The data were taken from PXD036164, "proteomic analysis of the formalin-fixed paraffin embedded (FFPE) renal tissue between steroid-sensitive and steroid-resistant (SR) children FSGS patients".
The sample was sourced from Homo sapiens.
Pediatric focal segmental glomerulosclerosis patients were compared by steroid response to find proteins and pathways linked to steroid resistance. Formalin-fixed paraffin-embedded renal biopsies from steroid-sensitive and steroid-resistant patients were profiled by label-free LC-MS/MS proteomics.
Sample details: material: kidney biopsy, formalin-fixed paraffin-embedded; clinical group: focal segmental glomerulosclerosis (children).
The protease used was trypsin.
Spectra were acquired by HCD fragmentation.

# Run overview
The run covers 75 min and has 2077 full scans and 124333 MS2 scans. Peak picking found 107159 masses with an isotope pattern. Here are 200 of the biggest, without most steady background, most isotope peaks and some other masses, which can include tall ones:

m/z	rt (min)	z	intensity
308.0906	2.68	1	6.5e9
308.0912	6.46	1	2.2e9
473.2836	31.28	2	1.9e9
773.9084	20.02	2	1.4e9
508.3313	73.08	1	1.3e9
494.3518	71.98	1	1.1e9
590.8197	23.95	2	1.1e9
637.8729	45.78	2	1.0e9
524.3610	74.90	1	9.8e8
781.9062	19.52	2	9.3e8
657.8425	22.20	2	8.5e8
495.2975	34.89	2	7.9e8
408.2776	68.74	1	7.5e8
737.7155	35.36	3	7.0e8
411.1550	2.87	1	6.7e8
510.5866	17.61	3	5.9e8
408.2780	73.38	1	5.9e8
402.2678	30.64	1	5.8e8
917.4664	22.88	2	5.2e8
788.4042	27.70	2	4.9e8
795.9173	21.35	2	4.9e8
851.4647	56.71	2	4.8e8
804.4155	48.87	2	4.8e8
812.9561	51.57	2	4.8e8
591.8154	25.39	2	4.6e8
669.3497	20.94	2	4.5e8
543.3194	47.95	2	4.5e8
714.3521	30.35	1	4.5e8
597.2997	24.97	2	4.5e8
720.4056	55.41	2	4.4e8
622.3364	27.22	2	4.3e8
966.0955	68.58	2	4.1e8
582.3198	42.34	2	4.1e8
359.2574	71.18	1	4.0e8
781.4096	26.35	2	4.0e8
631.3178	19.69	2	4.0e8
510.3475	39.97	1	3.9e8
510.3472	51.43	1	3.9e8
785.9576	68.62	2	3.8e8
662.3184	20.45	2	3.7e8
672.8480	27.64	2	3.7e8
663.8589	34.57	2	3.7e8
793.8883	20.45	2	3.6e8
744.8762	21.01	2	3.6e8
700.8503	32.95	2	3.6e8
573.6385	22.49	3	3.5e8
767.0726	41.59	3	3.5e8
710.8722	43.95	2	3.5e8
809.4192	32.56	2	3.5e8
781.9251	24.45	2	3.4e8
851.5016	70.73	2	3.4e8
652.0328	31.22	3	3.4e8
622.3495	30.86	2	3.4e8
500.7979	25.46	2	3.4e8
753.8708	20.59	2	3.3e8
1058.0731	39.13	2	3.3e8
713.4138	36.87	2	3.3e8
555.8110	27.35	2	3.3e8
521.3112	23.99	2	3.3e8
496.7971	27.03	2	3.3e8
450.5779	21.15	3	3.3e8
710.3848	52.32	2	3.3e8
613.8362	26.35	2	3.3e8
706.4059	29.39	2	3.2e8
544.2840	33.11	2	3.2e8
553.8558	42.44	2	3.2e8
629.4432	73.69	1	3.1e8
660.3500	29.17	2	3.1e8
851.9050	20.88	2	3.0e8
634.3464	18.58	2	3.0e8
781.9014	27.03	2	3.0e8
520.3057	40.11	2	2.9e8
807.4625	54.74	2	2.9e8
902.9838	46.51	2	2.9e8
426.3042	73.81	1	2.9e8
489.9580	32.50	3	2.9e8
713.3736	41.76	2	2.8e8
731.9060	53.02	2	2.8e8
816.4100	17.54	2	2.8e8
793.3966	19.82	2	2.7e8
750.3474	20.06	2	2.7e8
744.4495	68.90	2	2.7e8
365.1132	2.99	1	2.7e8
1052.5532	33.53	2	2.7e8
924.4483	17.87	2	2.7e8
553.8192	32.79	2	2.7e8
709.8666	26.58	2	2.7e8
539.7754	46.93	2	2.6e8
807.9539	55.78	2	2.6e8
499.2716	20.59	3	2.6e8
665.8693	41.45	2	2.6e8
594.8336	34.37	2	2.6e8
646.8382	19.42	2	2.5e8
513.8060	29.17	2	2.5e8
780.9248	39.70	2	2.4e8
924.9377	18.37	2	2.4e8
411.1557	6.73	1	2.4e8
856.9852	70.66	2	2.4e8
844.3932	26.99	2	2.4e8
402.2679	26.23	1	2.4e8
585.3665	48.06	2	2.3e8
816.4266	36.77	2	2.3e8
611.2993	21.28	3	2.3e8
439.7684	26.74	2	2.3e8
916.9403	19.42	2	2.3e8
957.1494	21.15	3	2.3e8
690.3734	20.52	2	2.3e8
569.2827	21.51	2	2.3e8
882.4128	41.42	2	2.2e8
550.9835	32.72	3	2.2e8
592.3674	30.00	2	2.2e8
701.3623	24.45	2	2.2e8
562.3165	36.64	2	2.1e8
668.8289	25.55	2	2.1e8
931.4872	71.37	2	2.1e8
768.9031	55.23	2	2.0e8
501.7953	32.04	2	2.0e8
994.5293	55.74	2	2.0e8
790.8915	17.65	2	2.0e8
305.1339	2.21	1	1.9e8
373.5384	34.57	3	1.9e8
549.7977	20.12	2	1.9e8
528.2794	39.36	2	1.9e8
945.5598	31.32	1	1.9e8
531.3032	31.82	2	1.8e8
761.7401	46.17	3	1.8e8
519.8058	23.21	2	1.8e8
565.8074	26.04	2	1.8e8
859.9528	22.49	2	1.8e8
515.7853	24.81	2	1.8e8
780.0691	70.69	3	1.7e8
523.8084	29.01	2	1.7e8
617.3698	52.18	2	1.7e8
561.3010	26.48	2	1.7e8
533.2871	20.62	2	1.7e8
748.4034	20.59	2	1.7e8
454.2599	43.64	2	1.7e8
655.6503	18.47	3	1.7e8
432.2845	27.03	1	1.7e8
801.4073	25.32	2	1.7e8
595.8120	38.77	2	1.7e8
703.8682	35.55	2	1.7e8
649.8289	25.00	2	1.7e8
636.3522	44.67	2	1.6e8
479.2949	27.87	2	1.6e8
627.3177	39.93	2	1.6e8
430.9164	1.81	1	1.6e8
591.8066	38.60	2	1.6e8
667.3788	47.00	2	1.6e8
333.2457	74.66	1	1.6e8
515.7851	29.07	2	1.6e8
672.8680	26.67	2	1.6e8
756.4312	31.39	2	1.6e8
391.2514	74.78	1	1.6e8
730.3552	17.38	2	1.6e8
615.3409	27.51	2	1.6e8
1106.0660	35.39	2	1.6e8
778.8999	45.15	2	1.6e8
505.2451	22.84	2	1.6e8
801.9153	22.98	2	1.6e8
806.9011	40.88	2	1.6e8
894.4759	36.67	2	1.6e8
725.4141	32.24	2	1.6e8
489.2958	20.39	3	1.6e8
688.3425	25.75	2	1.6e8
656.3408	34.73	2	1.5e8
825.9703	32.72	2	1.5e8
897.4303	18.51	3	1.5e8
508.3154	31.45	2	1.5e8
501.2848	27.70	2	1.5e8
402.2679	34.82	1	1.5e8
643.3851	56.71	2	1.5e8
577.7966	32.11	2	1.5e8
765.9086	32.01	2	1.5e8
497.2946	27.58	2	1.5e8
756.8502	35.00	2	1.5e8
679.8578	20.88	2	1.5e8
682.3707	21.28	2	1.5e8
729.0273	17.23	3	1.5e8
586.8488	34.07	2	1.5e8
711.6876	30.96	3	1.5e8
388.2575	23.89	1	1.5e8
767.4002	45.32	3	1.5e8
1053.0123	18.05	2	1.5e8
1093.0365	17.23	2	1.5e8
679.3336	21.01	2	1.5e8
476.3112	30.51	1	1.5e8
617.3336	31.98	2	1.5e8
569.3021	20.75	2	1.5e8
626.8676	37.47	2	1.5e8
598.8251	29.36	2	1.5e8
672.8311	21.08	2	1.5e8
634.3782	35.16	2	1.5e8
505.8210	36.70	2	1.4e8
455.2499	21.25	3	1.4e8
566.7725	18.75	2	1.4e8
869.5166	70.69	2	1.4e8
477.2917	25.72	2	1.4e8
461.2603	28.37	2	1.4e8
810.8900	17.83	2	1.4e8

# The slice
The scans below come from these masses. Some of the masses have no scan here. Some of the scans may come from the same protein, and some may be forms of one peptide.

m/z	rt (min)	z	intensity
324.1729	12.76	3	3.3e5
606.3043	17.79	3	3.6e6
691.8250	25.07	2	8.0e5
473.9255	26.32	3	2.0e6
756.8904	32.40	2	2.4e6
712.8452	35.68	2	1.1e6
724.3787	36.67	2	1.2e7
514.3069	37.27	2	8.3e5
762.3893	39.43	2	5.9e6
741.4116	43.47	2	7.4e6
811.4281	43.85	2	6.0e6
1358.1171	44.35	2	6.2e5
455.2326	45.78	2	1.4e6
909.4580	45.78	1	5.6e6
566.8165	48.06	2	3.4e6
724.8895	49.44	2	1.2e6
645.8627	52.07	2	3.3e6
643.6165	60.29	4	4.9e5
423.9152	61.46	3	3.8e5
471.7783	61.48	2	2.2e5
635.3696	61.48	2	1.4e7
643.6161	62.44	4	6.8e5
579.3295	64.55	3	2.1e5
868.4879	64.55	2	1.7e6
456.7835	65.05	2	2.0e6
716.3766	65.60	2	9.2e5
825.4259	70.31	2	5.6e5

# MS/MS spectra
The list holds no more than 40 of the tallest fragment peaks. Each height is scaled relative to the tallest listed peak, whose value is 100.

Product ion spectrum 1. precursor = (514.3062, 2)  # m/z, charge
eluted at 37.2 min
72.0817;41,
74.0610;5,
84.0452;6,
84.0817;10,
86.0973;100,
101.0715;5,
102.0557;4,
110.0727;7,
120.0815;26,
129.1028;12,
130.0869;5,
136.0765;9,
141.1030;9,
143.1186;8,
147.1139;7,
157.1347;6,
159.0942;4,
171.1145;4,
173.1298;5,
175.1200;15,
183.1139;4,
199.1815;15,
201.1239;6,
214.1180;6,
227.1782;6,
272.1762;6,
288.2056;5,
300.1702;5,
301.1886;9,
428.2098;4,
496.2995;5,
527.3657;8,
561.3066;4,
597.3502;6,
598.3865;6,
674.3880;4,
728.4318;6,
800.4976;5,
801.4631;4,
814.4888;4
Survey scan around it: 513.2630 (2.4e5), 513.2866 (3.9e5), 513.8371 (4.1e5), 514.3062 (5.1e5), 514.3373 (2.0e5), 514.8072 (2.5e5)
Top candidate: LWLNISPGK (fairly high, 85%)
From: Unconventional myosin-VIIb (MYO7B, Q6PIF6)
Peaks accounted for: y1 147.1139 | y3 301.1886 | y7 728.4318 | b2 300.1702 | y1-H2O 129.1028 | y1-NH3 130.0869 | a2 272.1762 | imm K-NH3 84.0817 | imm L/I 86.0973 | imm W 159.0942

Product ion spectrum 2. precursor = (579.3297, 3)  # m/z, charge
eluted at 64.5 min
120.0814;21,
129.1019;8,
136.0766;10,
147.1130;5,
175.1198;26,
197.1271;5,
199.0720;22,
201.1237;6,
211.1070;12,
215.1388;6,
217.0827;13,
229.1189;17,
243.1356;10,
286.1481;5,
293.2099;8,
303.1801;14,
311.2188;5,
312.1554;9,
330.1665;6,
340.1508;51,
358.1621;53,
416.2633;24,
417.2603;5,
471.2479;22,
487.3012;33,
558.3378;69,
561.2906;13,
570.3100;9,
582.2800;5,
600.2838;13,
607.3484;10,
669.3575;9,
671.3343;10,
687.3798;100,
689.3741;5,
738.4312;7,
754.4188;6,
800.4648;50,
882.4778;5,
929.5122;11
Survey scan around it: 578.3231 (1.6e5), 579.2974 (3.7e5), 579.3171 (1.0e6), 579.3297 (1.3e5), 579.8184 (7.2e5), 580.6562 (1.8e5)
Top candidate: LAPAYPAGLGAFGVYLR (medium, 80%)
From: Exocyst complex component 3-like protein 2 (EXOC3L2, Q2M3D2), if the peptide is right
Peaks accounted for: y1 175.1198 | y5 607.3484 | y6 754.4188 | y8 882.4778 | imm F 120.0814 | imm Y 136.0766

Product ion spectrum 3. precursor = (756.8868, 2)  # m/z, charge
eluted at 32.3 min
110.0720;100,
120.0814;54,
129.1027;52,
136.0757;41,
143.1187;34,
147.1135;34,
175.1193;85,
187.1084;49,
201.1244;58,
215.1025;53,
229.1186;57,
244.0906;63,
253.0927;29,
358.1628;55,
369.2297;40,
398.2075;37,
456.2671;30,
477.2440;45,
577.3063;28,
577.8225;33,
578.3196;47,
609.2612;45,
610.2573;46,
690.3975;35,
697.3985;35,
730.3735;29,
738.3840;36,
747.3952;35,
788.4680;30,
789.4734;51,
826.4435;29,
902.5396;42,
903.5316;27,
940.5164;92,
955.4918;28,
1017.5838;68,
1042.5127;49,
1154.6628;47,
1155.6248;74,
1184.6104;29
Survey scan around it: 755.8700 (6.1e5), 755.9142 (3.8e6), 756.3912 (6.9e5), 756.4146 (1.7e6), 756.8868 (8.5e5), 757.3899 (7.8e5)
Top candidate: DLELSEEGALSPPR (high, 99%)
From: Exocyst complex component 3-like protein 2 (EXOC3L2, Q2M3D2)
Peaks accounted for: y1 175.1193 | y3 369.2297 | y7 697.3985 | y8 826.4435 | y9 955.4918 | y10 1042.5127 | b2 229.1186 | b3 358.1628 | a2 201.1244

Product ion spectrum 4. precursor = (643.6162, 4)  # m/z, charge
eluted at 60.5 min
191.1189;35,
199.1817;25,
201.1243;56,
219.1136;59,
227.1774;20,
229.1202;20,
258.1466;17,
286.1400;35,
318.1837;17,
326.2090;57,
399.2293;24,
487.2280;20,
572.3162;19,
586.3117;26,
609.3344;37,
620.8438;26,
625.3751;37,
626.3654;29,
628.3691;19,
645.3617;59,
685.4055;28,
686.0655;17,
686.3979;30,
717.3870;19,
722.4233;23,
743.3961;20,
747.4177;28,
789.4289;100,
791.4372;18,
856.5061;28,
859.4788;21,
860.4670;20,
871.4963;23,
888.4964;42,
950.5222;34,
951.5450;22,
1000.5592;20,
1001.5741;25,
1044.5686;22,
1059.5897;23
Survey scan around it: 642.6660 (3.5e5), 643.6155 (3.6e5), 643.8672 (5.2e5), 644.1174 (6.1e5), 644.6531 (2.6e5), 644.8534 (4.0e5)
Top candidate: FALPSPQH(+57.02)ILGLPVGQHIYLSAR (very low, 30%)
From: NADH-cytochrome b5 reductase 3 (CYB5R3, P00387), if the peptide is right
Peaks accounted for: y5 609.3344 | y6 722.4233 | y7 859.4788 | y9 1044.5686 | y10^2 572.3162 | y11^2 620.8438 | y18^3 686.0655 | y20^3 747.4177 | b2 219.1136 | a2 191.1189 | y18^3 M+1 686.3979

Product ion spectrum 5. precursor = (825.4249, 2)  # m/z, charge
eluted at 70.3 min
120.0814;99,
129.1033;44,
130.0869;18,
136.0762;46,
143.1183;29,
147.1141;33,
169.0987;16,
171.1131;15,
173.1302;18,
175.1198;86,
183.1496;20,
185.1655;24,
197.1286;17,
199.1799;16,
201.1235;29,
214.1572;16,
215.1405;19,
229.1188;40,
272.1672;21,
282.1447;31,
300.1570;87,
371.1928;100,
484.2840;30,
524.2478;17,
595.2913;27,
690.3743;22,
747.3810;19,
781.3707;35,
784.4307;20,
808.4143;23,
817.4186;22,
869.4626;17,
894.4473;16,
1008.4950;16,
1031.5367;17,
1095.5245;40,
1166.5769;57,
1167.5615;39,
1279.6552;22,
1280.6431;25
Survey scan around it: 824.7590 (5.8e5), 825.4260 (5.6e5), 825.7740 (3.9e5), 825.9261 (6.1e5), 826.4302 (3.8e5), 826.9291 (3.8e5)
Top candidate: (+27.99)-VTAAIASNIWAAYDR (fairly high, 85%)
From: Ragulator complex protein LAMTOR2 (LAMTOR2, Q9Y2Q5)
Peaks accounted for: y1 175.1198 | y4 524.2478 | y5 595.2913 | y6 781.3707 | y7 894.4473 | y8 1008.4950 | y9 1095.5245 | y10 1166.5769 | y11 1279.6552 | b2 229.1188 | b3 300.1570 | b4 371.1928 | b5 484.2840 | b9 869.4626 | b3-H2O 282.1447 | a2 201.1235 | imm Y 136.0762

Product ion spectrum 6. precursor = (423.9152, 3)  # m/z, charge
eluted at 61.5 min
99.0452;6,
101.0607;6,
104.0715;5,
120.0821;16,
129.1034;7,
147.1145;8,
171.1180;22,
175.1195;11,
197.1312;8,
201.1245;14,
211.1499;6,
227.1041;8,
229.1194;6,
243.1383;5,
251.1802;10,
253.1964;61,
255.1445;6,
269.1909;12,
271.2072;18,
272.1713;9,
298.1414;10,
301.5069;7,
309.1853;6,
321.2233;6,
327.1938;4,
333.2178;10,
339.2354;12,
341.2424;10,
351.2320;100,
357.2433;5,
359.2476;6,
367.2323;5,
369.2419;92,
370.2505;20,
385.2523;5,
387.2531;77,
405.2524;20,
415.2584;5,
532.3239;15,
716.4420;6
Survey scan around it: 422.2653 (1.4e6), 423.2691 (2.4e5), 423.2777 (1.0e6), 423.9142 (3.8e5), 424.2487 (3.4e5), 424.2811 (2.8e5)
Top candidate: DIVPEALFLPR (fairly high, 90%)
From: Cadherin-6 (CDH6, P55285)
Peaks accounted for: y1 175.1195 | y2 272.1713 | y3 385.2523 | y4 532.3239 | y6 716.4420 | b2 229.1194 | y2-NH3 255.1445 | a2 201.1245 | imm F 120.0821

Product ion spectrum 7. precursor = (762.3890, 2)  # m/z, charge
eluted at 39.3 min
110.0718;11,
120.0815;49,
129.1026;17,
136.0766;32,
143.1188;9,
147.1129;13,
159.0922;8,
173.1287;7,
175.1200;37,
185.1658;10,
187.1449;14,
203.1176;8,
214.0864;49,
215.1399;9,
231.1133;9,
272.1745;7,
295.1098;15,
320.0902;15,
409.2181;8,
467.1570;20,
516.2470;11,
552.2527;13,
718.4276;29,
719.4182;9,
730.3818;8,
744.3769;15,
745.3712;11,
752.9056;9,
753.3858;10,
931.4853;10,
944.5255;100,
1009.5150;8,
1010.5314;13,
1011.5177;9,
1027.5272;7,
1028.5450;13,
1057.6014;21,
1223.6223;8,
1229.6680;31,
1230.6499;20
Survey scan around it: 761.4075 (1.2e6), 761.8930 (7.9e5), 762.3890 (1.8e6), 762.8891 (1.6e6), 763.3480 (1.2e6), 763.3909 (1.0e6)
Top candidate: FM(+15.99)GDLPEPVLYAR (high, 99%)
From: Unconventional myosin-VIIb (MYO7B, Q6PIF6)
Peaks accounted for: y1 175.1200 | y3 409.2181 | y6 718.4276 | y8 944.5255 | y9 1057.6014 | y11 1229.6680 | b2 295.1098 | b4 467.1570 | b2-CH4SO 231.1133 | b5-CH4SO 516.2470 | precursor-CH4SO^2 730.3818 | precursor-H2O^2 753.3858 | M(+15.99)GD internal 320.0902 | imm F 120.0815 | imm Y 136.0766

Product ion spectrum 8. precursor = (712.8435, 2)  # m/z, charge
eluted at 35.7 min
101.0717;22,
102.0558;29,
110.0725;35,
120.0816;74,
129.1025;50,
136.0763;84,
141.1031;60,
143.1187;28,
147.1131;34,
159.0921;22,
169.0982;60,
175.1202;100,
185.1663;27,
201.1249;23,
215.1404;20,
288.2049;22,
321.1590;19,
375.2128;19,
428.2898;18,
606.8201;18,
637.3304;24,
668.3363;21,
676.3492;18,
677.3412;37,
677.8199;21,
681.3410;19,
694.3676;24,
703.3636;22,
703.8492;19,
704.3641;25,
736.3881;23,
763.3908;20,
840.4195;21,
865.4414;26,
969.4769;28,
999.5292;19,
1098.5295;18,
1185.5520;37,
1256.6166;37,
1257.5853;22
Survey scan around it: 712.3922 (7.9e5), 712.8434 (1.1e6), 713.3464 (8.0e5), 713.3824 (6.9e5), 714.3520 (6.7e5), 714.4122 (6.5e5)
Top candidate: APASEEEFQ(+0.98)FLR (fairly high, 90%)
From: Protein PML (PML, P29590)
Peaks accounted for: y1 175.1202 | y2 288.2049 | y7 969.4769 | y9 1185.5520 | b2 169.0982 | y5-NH3 694.3676 | a2 141.1031 | imm E 102.0558 | imm F 120.0816

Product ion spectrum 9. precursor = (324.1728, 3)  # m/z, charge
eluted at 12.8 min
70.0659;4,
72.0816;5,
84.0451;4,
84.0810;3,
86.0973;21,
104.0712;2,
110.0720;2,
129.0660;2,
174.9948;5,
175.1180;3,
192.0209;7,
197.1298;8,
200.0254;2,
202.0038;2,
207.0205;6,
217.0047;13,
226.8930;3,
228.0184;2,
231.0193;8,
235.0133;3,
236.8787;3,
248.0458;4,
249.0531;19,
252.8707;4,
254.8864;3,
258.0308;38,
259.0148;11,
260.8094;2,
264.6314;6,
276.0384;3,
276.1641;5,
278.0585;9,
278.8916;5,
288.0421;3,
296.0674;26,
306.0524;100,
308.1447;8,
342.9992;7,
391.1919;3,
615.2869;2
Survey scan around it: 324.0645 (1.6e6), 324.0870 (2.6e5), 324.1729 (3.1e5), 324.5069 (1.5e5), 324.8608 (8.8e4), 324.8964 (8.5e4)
Top candidate: EIISHDTR (fairly high, 90%)
From: NADH-cytochrome b5 reductase 3 (CYB5R3, P00387)
Peaks accounted for: y1 175.1180 | y2 276.1641 | y3 391.1919 | y4^2 264.6314 | y5 615.2869 | y5^2 308.1447 | imm E-H2O 84.0451 | imm L/I 86.0973 | imm H 110.0720

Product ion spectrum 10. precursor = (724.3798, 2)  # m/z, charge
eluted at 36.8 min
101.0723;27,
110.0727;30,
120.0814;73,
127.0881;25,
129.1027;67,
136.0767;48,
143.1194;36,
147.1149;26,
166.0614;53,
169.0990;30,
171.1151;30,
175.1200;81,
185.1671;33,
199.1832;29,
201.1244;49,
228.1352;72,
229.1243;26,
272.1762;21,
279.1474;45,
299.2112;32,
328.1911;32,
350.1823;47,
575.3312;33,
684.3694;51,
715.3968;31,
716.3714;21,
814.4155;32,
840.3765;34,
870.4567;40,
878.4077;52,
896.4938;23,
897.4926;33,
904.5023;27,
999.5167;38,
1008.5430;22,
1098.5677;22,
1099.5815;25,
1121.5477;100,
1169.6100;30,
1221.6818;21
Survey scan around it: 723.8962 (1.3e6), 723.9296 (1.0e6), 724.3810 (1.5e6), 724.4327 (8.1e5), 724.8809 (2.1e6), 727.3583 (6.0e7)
Top candidate: (+27.99)-HLAVEWGPQNIR (fairly high, 85%)
From: Peroxisomal 2,4-dienoyl-CoA reductase [(3E)-enoyl-CoA-producing] (DECR2, Q9NUI1)
Peaks accounted for: y1 175.1200 | y6 684.3694 | y7 870.4567 | y8 999.5167 | y9 1098.5677 | y10 1169.6100 | b1 166.0614 | b2 279.1474 | b3 350.1823 | imm Q 101.0723 | imm H 110.0727

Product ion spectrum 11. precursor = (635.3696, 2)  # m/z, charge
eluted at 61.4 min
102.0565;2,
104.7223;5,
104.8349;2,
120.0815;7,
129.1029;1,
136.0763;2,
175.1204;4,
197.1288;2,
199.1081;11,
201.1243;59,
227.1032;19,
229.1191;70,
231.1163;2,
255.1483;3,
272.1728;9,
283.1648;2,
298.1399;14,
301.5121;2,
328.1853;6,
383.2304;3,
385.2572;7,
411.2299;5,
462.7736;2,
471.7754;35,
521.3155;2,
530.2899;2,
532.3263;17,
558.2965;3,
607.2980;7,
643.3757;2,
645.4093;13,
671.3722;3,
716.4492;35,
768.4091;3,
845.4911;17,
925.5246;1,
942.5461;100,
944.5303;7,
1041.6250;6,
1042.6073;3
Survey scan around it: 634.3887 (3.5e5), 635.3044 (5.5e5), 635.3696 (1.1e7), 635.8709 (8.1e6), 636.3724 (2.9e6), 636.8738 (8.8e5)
Same neutral mass as scan 6, in a different charge state and at about the same time. Shared peaks include scan 6's b2, y1, y2, y3, y4 and y6.
Top candidate: DIVPEALFLPR (high, 99%)
From: Cadherin-6 (CDH6, P55285)
Peaks accounted for: y1 175.1204 | y2 272.1728 | y3 385.2572 | y4 532.3263 | y5 645.4093 | y6 716.4492 | y7 845.4911 | y8 942.5461 | y8^2 471.7754 | y9^2 521.3155 | b2 229.1191 | b3 328.1853 | y2-NH3 255.1483 | y8-NH3 925.5246 | y8-H2O^2 462.7736 | a2 201.1243 | VP internal 197.1288 | PE-CO internal 199.1081 | PE internal 227.1032 | PEA internal 298.1399 | PEALF internal 558.2965 | imm E 102.0565 | imm F 120.0815

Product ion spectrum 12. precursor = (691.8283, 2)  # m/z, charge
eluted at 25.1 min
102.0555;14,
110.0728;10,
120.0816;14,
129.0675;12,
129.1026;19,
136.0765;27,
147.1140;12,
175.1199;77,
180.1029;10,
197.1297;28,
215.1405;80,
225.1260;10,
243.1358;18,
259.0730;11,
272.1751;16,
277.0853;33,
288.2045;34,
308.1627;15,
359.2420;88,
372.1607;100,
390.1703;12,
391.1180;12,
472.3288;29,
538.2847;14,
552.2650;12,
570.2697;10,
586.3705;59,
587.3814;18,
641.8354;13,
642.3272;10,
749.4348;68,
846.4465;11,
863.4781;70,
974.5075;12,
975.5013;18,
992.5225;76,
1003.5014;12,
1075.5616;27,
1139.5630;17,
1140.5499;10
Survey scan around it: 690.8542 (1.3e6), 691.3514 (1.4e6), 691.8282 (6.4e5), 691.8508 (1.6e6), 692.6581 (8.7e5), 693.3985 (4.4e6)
Top candidate: unassigned
Some peaks fit a peptide that may have been co-isolated: EIM(+15.99)ENYNIALR, 2+, precursor 691.35. Ions: y1 175.1199 | b2 243.1358 | y2 288.2045 | y3 359.2420 | b3 390.1703 | y5 586.3705 | y6 749.4348 | y7 863.4781 | y8 992.5225

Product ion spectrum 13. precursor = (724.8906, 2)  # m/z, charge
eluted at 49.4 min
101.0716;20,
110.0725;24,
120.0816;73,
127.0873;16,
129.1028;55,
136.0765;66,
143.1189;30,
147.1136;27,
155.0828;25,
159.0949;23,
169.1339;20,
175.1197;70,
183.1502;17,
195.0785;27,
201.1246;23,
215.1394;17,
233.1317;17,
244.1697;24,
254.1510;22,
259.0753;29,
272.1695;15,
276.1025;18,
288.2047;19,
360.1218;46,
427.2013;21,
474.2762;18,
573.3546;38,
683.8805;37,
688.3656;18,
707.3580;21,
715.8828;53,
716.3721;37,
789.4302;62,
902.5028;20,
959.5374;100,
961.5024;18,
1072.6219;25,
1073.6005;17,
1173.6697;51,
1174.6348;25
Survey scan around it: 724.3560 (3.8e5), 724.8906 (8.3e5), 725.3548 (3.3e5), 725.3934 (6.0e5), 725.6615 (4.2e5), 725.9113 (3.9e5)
Top candidate: QM(+15.99)TLGITDVWLR (high, 99%)
From: Unconventional myosin-VIIb (MYO7B, Q6PIF6)
Peaks accounted for: y1 175.1197 | y2 288.2047 | y4 573.3546 | y6 789.4302 | y8 959.5374 | y9 1072.6219 | y10 1173.6697 | b2 276.1025 | b2-NH3 259.0753 | b3-NH3 360.1218 | a1 101.0716 | precursor-H2O^2 715.8828 | precursor-NH3^2 716.3721 | TL internal 215.1394 | imm W 159.0949

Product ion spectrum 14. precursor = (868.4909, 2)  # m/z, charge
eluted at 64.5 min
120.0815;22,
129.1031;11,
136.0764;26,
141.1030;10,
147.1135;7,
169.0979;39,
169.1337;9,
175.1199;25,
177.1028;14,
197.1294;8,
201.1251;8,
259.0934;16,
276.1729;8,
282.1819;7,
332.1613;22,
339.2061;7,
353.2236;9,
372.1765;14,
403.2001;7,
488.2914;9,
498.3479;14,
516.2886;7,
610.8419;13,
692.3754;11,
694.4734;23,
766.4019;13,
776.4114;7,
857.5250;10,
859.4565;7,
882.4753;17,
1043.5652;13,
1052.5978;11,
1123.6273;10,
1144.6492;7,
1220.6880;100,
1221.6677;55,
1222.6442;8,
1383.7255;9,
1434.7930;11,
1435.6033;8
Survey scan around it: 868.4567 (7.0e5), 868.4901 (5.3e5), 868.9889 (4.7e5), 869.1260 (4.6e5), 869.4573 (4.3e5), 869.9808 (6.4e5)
Top candidate: LAPAYPAGLGAFGVYLR (high, 99%)
From: Exocyst complex component 3-like protein 2 (EXOC3L2, Q2M3D2)
Peaks accounted for: y1 175.1199 | y8 882.4753 | y10 1052.5978 | y11 1123.6273 | y12 1220.6880 | y12^2 610.8419 | y13 1383.7255 | y13^2 692.3754 | y15^2 776.4114 | b3 282.1819 | b4 353.2236 | b5 516.2886 | a5 488.2914 | AP-CO internal 141.1030 | AP internal 169.0979 | PAY internal 332.1613 | PAGL internal 339.2061 | APAY internal 403.2001 | imm F 120.0815 | imm Y 136.0764

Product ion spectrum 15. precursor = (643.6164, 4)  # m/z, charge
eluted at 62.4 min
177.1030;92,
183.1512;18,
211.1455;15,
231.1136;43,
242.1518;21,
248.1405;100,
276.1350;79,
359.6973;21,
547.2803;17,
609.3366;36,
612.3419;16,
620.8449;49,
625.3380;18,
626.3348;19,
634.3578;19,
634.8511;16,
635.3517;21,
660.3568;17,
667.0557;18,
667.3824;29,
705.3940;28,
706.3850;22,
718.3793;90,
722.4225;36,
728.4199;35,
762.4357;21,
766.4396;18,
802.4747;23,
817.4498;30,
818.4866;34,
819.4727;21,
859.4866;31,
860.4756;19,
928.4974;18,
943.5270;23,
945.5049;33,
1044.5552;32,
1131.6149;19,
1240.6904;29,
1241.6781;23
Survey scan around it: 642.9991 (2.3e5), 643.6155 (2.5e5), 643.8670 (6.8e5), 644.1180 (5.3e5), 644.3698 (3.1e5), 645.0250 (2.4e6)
Top candidate: (+57.02)-FALPSPQHILGLPVGQHIYLSAR (very low, 35%)
From: NADH-cytochrome b5 reductase 3 (CYB5R3, P00387), if the peptide is right
Peaks accounted for: y5 609.3366 | y6 722.4225 | y7 859.4866 | y9 1044.5552 | y11 1240.6904 | y11^2 620.8449 | y14^2 762.4357 | y18^3 667.0557 | y20^3 728.4199 | b2 276.1350 | y6-NH3 705.3940 | y11-NH3^2 612.3419 | b13-NH3^2 706.3850 | a1 177.1030 | a2 248.1405 | LP-CO internal 183.1512 | LP internal 211.1455

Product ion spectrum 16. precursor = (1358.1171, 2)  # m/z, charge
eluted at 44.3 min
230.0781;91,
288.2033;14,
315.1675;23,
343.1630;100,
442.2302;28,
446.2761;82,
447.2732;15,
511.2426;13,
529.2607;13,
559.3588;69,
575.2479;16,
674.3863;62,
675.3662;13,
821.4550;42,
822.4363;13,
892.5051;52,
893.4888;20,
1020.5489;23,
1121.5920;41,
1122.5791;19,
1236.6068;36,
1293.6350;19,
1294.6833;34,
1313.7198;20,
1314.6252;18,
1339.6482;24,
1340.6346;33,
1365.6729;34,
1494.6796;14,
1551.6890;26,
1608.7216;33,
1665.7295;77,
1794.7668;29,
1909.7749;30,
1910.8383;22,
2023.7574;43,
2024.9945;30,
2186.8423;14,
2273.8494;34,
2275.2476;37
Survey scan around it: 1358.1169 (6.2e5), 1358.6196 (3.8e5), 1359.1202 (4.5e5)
Top candidate: DNIVSYNDEGGGEEDTQAFDIGTLR (high, 99%)
From: Cadherin-6 (CDH6, P55285) (or a close relative)
Peaks accounted for: y2 288.2033 | y4 446.2761 | y5 559.3588 | y6 674.3863 | y7 821.4550 | y8 892.5051 | y9 1020.5489 | y10 1121.5920 | y11 1236.6068 | y12 1365.6729 | b2 230.0781 | b3 343.1630 | b4 442.2302 | b5 529.2607 | b5-H2O 511.2426 | a3 315.1675

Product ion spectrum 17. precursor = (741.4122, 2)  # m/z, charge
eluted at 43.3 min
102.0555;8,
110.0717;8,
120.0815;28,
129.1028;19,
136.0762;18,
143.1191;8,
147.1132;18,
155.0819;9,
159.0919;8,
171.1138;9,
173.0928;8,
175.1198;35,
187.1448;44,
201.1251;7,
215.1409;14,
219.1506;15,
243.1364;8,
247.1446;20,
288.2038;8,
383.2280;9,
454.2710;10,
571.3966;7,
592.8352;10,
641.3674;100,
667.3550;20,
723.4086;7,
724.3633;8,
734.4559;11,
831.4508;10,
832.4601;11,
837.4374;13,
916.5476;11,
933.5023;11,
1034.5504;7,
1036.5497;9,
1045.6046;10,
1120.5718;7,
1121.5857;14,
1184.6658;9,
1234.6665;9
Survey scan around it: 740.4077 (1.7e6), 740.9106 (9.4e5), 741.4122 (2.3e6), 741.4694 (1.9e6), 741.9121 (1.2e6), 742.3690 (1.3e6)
Top candidate: AEPPTWLELQAVK (fairly high, 90%)
From: Unconventional myosin-VIIb (MYO7B, Q6PIF6)
Peaks accounted for: y1 147.1132 | y10 1184.6658 | y10^2 592.8352 | y11^2 641.3674 | y1-H2O 129.1028 | a2 173.0928 | PPTWLE internal 724.3633 | imm E 102.0555 | imm W 159.0919

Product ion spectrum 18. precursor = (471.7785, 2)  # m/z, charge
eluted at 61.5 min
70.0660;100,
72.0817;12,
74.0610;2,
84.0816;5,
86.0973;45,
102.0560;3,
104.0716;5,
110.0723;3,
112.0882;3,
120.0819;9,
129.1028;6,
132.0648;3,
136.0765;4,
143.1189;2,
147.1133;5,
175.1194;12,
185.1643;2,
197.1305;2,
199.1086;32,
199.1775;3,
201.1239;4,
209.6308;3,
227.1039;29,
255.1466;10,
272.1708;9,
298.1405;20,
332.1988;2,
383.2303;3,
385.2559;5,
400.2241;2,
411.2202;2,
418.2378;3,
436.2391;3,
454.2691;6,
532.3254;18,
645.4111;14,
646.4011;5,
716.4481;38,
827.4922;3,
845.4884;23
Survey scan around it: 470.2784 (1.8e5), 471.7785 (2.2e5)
Compared with scan 6, the neutral mass is about 327.18 Da lighter. Recurring here: that scan's y1, y2, y3, y4 and y6.
Top candidate: PEALFLPR (high, 99%)
From: Cadherin-6 (CDH6, P55285)
Peaks accounted for: y1 175.1194 | y2 272.1708 | y3 385.2559 | y4 532.3254 | y5 645.4111 | y6 716.4481 | y7 845.4884 | b2 227.1039 | b3 298.1405 | b4 411.2202 | y2-NH3 255.1466 | a2 199.1086 | a4 383.2303 | ALF internal 332.1988 | imm P 70.0660 | imm L/I 86.0973 | imm E 102.0560 | imm R-NH3 112.0882 | imm F 120.0819

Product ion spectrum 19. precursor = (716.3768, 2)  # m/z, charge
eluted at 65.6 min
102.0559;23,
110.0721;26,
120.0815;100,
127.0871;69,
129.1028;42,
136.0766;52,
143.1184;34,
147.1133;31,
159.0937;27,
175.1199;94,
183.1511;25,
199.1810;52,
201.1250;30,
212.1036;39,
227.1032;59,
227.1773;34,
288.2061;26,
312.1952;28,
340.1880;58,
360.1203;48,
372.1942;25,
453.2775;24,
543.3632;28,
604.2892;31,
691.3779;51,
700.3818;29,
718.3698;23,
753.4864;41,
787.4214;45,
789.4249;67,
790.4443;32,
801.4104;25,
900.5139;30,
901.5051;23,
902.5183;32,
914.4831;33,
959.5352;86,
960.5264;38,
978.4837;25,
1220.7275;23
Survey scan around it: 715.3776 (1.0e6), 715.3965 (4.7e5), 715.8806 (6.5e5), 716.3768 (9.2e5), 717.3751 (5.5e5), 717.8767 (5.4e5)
Compared with scan 13, the neutral mass is about 17.03 Da lighter. The peaks in common include that scan's y1, y2, y6 and y8.
Top candidate: (-17.03)-QM(+15.99)TLGITDVWLR (high, 99%)
From: Unconventional myosin-VIIb (MYO7B, Q6PIF6)
Peaks accounted for: y1 175.1199 | y2 288.2061 | y6 789.4249 | y7 902.5183 | y8 959.5352 | b3 360.1203 | imm W 159.0937

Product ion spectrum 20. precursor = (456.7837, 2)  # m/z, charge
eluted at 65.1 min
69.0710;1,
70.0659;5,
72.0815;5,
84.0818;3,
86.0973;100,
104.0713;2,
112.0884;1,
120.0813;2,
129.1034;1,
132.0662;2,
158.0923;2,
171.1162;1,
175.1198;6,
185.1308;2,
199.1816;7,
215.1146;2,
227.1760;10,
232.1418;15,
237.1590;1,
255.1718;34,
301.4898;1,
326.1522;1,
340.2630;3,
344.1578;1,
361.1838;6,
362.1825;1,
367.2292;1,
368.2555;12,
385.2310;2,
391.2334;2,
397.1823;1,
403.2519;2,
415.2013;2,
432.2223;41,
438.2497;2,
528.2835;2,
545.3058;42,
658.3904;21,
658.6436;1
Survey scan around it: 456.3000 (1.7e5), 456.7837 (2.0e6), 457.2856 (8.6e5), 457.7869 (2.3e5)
Top candidate: (+27.99)-IILLAEGR (fairly high, 90%)
From: Adenosylhomocysteinase (AHCY, P23526)
Peaks accounted for: y1 175.1198 | y2 232.1418 | y3 361.1838 | y4 432.2223 | y5 545.3058 | y6 658.3904 | b2 255.1718 | b3 368.2555 | y1-NH3 158.0923 | y2-NH3 215.1146 | y3-NH3 344.1578 | y5-NH3 528.2835 | b2-H2O 237.1590 | a2 227.1760 | a3 340.2630 | LA internal 185.1308 | imm L/I 86.0973 | imm R-NH3 112.0884

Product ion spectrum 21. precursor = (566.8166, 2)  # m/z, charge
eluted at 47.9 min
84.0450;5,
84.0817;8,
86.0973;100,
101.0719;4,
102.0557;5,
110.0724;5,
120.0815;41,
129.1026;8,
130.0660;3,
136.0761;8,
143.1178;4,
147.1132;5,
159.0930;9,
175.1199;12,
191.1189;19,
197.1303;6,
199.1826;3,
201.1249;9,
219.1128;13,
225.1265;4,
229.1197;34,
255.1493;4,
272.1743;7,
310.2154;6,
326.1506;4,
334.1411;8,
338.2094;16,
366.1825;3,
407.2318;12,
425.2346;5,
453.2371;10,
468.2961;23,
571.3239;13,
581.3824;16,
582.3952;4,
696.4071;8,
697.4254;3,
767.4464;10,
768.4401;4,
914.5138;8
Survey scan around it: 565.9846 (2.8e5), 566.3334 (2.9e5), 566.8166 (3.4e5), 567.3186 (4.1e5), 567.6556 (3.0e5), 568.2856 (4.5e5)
Top candidate: AFFADIPVPR (high, 99%)
From: Exocyst complex component 3-like protein 2 (EXOC3L2, Q2M3D2)
Peaks accounted for: y1 175.1199 | y2 272.1743 | y4 468.2961 | y5 581.3824 | y6 696.4071 | y7 767.4464 | y8 914.5138 | b2 219.1128 | b3 366.1825 | y2-NH3 255.1493 | a2 191.1189 | PV internal 197.1303 | DI-CO internal 201.1249 | DI internal 229.1197 | IPV internal 310.2154 | FAD internal 334.1411 | imm L/I 86.0973 | imm F 120.0815

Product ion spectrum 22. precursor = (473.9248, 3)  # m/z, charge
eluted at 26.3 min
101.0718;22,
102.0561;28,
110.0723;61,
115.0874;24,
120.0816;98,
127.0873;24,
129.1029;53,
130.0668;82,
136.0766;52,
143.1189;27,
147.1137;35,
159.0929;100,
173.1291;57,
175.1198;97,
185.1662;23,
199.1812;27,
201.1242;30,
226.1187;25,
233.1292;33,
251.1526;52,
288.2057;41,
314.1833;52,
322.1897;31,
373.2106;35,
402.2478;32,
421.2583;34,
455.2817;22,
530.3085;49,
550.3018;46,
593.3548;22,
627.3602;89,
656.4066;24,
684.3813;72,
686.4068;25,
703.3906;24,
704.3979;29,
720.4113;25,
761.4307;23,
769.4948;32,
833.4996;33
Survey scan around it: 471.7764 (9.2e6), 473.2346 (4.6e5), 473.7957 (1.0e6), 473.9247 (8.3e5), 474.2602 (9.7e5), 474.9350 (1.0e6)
Relative to scan 10, the neutral mass is about 27.99 Da lighter. The peaks in common include scan 10's y1 and y6. Shifted by that mass: scan 10's b2 to 251.1526, b3 to 322.1897.
Top candidate: HLAVEWGPQNIR (high, 99%)
From: Peroxisomal 2,4-dienoyl-CoA reductase [(3E)-enoyl-CoA-producing] (DECR2, Q9NUI1)
Peaks accounted for: y1 175.1198 | y2 288.2057 | y3 402.2478 | y4 530.3085 | y5 627.3602 | y5^2 314.1833 | y6 684.3813 | b2 251.1526 | b3 322.1897 | b4 421.2583 | b5 550.3018 | PQ internal 226.1187 | imm Q 101.0718 | imm E 102.0561 | imm H 110.0723 | imm W 159.0929

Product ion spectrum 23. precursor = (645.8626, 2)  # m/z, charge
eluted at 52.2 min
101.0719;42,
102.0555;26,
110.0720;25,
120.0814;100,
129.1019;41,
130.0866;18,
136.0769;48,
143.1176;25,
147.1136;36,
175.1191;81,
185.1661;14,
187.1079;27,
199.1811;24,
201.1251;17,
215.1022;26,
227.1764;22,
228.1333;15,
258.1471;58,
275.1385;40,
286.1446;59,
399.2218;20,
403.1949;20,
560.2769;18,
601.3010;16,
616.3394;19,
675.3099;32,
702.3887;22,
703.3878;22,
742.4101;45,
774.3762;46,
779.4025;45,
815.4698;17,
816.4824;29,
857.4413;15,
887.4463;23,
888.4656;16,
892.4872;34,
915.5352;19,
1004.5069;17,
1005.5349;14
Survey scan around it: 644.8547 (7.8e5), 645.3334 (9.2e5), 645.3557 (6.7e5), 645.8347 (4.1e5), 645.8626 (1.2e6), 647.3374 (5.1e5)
Top candidate: DVALLYEALQR (high, 99%)
From: Exocyst complex component 3-like protein 2 (EXOC3L2, Q2M3D2)
Peaks accounted for: y1 175.1191 | y5 616.3394 | y6 779.4025 | y7 892.4872 | b2 215.1022 | b4 399.2218 | b8-H2O 857.4413 | a2 187.1079 | a3 258.1471 | imm Q 101.0719 | imm E 102.0555 | imm Y 136.0769

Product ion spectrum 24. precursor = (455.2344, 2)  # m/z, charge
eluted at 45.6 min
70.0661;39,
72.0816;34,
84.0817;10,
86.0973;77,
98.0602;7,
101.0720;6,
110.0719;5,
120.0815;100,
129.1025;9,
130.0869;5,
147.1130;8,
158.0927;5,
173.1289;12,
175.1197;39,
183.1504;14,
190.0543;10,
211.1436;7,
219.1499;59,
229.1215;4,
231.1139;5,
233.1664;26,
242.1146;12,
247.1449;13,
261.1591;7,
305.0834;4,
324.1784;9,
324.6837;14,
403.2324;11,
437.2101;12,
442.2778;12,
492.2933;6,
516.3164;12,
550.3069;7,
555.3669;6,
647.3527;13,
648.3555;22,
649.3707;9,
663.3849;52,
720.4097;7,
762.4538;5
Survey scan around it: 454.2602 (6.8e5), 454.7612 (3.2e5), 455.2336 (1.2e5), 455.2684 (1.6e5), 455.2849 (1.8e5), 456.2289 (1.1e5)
Top candidate: (+42.01)-M(+15.99)DLLFGR (fairly high, 85%); else (+42.01)-M(+15.99)DIIFGR (very low, 10%)
From: Charged multivesicular body protein 2a (CHMP2A, O43633) (or a close relative)
Peaks accounted for (best match): y1 175.1197 | y4 492.2933 | y6 720.4097 | b1 190.0543 | b2 305.0834 | y1-NH3 158.0927 | imm L/I 86.0973 | imm F 120.0815

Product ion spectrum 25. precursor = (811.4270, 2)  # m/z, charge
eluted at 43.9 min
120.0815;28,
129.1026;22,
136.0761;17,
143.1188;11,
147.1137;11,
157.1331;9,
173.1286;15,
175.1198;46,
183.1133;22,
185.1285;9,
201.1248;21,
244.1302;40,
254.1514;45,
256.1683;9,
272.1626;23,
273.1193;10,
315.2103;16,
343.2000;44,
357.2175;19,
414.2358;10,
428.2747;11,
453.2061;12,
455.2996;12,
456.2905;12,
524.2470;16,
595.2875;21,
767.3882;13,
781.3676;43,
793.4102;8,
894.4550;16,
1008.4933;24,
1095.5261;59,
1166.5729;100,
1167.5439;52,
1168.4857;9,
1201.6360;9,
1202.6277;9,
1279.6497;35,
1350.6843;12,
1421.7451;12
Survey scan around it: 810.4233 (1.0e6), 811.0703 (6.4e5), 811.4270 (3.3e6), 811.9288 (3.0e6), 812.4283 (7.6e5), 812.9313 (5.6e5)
Relative to scan 5, the neutral mass is about 28.00 Da lighter. Recurring here: scan 5's y4, y5, y6, y7, y8, y9, y10 and y11. Shifted by that mass: scan 5's b2 to 201.1248, b3 to 272.1626, b4 to 343.2000, b5 to 456.2905.
Top candidate: VTAAIASNIWAAYDR (high, 99%)
From: Ragulator complex protein LAMTOR2 (LAMTOR2, Q9Y2Q5)
Peaks accounted for: y1 175.1198 | y3 453.2061 | y4 524.2470 | y5 595.2875 | y6 781.3676 | y7 894.4550 | y8 1008.4933 | y9 1095.5261 | y10 1166.5729 | y11 1279.6497 | y12 1350.6843 | y13 1421.7451 | b2 201.1248 | b3 272.1626 | b4 343.2000 | b5 456.2905 | y2-NH3 273.1193 | b2-H2O 183.1133 | b3-H2O 254.1514 | a2 173.1286 | AI-CO internal 157.1331 | AI internal 185.1285 | TAA internal 244.1302 | AAI internal 256.1683 | TAAI internal 357.2175 | imm Y 136.0761

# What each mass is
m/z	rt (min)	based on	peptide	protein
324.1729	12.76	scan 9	EIISHDTR	CYB5R3
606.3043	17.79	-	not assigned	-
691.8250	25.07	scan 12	not assigned	-
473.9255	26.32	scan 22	HLAVEWGPQNIR	DECR2
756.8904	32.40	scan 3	DLELSEEGALSPPR	EXOC3L2
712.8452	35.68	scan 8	APASEEEFQ(+0.98)FLR	PML
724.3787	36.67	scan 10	(+27.99)-HLAVEWGPQNIR	DECR2
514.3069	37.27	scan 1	LWLNISPGK	MYO7B
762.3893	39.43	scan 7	FM(+15.99)GDLPEPVLYAR	MYO7B
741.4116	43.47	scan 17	AEPPTWLELQAVK	MYO7B
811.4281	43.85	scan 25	VTAAIASNIWAAYDR	LAMTOR2
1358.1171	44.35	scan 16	DNIVSYNDEGGGEEDTQAFDIGTLR	CDH6 (or a close relative)
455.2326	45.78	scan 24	(+42.01)-M(+15.99)DLLFGR	CHMP2A (or a close relative)
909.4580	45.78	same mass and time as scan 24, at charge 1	(+42.01)-M(+15.99)DLLFGR	CHMP2A (or a close relative)
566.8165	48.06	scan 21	AFFADIPVPR	EXOC3L2
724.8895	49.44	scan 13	QM(+15.99)TLGITDVWLR	MYO7B
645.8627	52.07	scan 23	DVALLYEALQR	EXOC3L2
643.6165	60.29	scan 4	FALPSPQH(+57.02)ILGLPVGQHIYLSAR (only a guess)	CYB5R3, if the peptide is right
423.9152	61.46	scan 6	DIVPEALFLPR	CDH6
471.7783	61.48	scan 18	PEALFLPR	CDH6
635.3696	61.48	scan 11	DIVPEALFLPR	CDH6
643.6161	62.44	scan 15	(+57.02)-FALPSPQHILGLPVGQHIYLSAR (only a guess)	CYB5R3, if the peptide is right
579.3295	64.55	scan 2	LAPAYPAGLGAFGVYLR (uncertain)	EXOC3L2, if the peptide is right
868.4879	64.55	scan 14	LAPAYPAGLGAFGVYLR	EXOC3L2
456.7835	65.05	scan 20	(+27.99)-IILLAEGR	AHCY
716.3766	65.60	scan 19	(-17.03)-QM(+15.99)TLGITDVWLR	MYO7B
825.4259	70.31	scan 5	(+27.99)-VTAAIASNIWAAYDR	LAMTOR2

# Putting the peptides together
- Scans 1, 7, 13, 17 and 19: 4 peptides of Unconventional myosin-VIIb (MYO7B, Q6PIF6). These scans cover residues 722-733, 1020-1032, 1180-1192 and 1894-1902 of its 2116 residues.
- Scans 3, 14, 21 and 23: 4 peptides of Exocyst complex component 3-like protein 2 (EXOC3L2, Q2M3D2). These scans cover residues 226-236, 334-350, 735-748 and 751-760 of its 802 residues. Scan 2 may belong here too.
- Scans 6, 11, 16 and 18: 3 peptides of Cadherin-6 (CDH6, P55285). These scans cover residues 654-678 and 691-701 of its 790 residues. 1 of the peptides could also come from a close relative.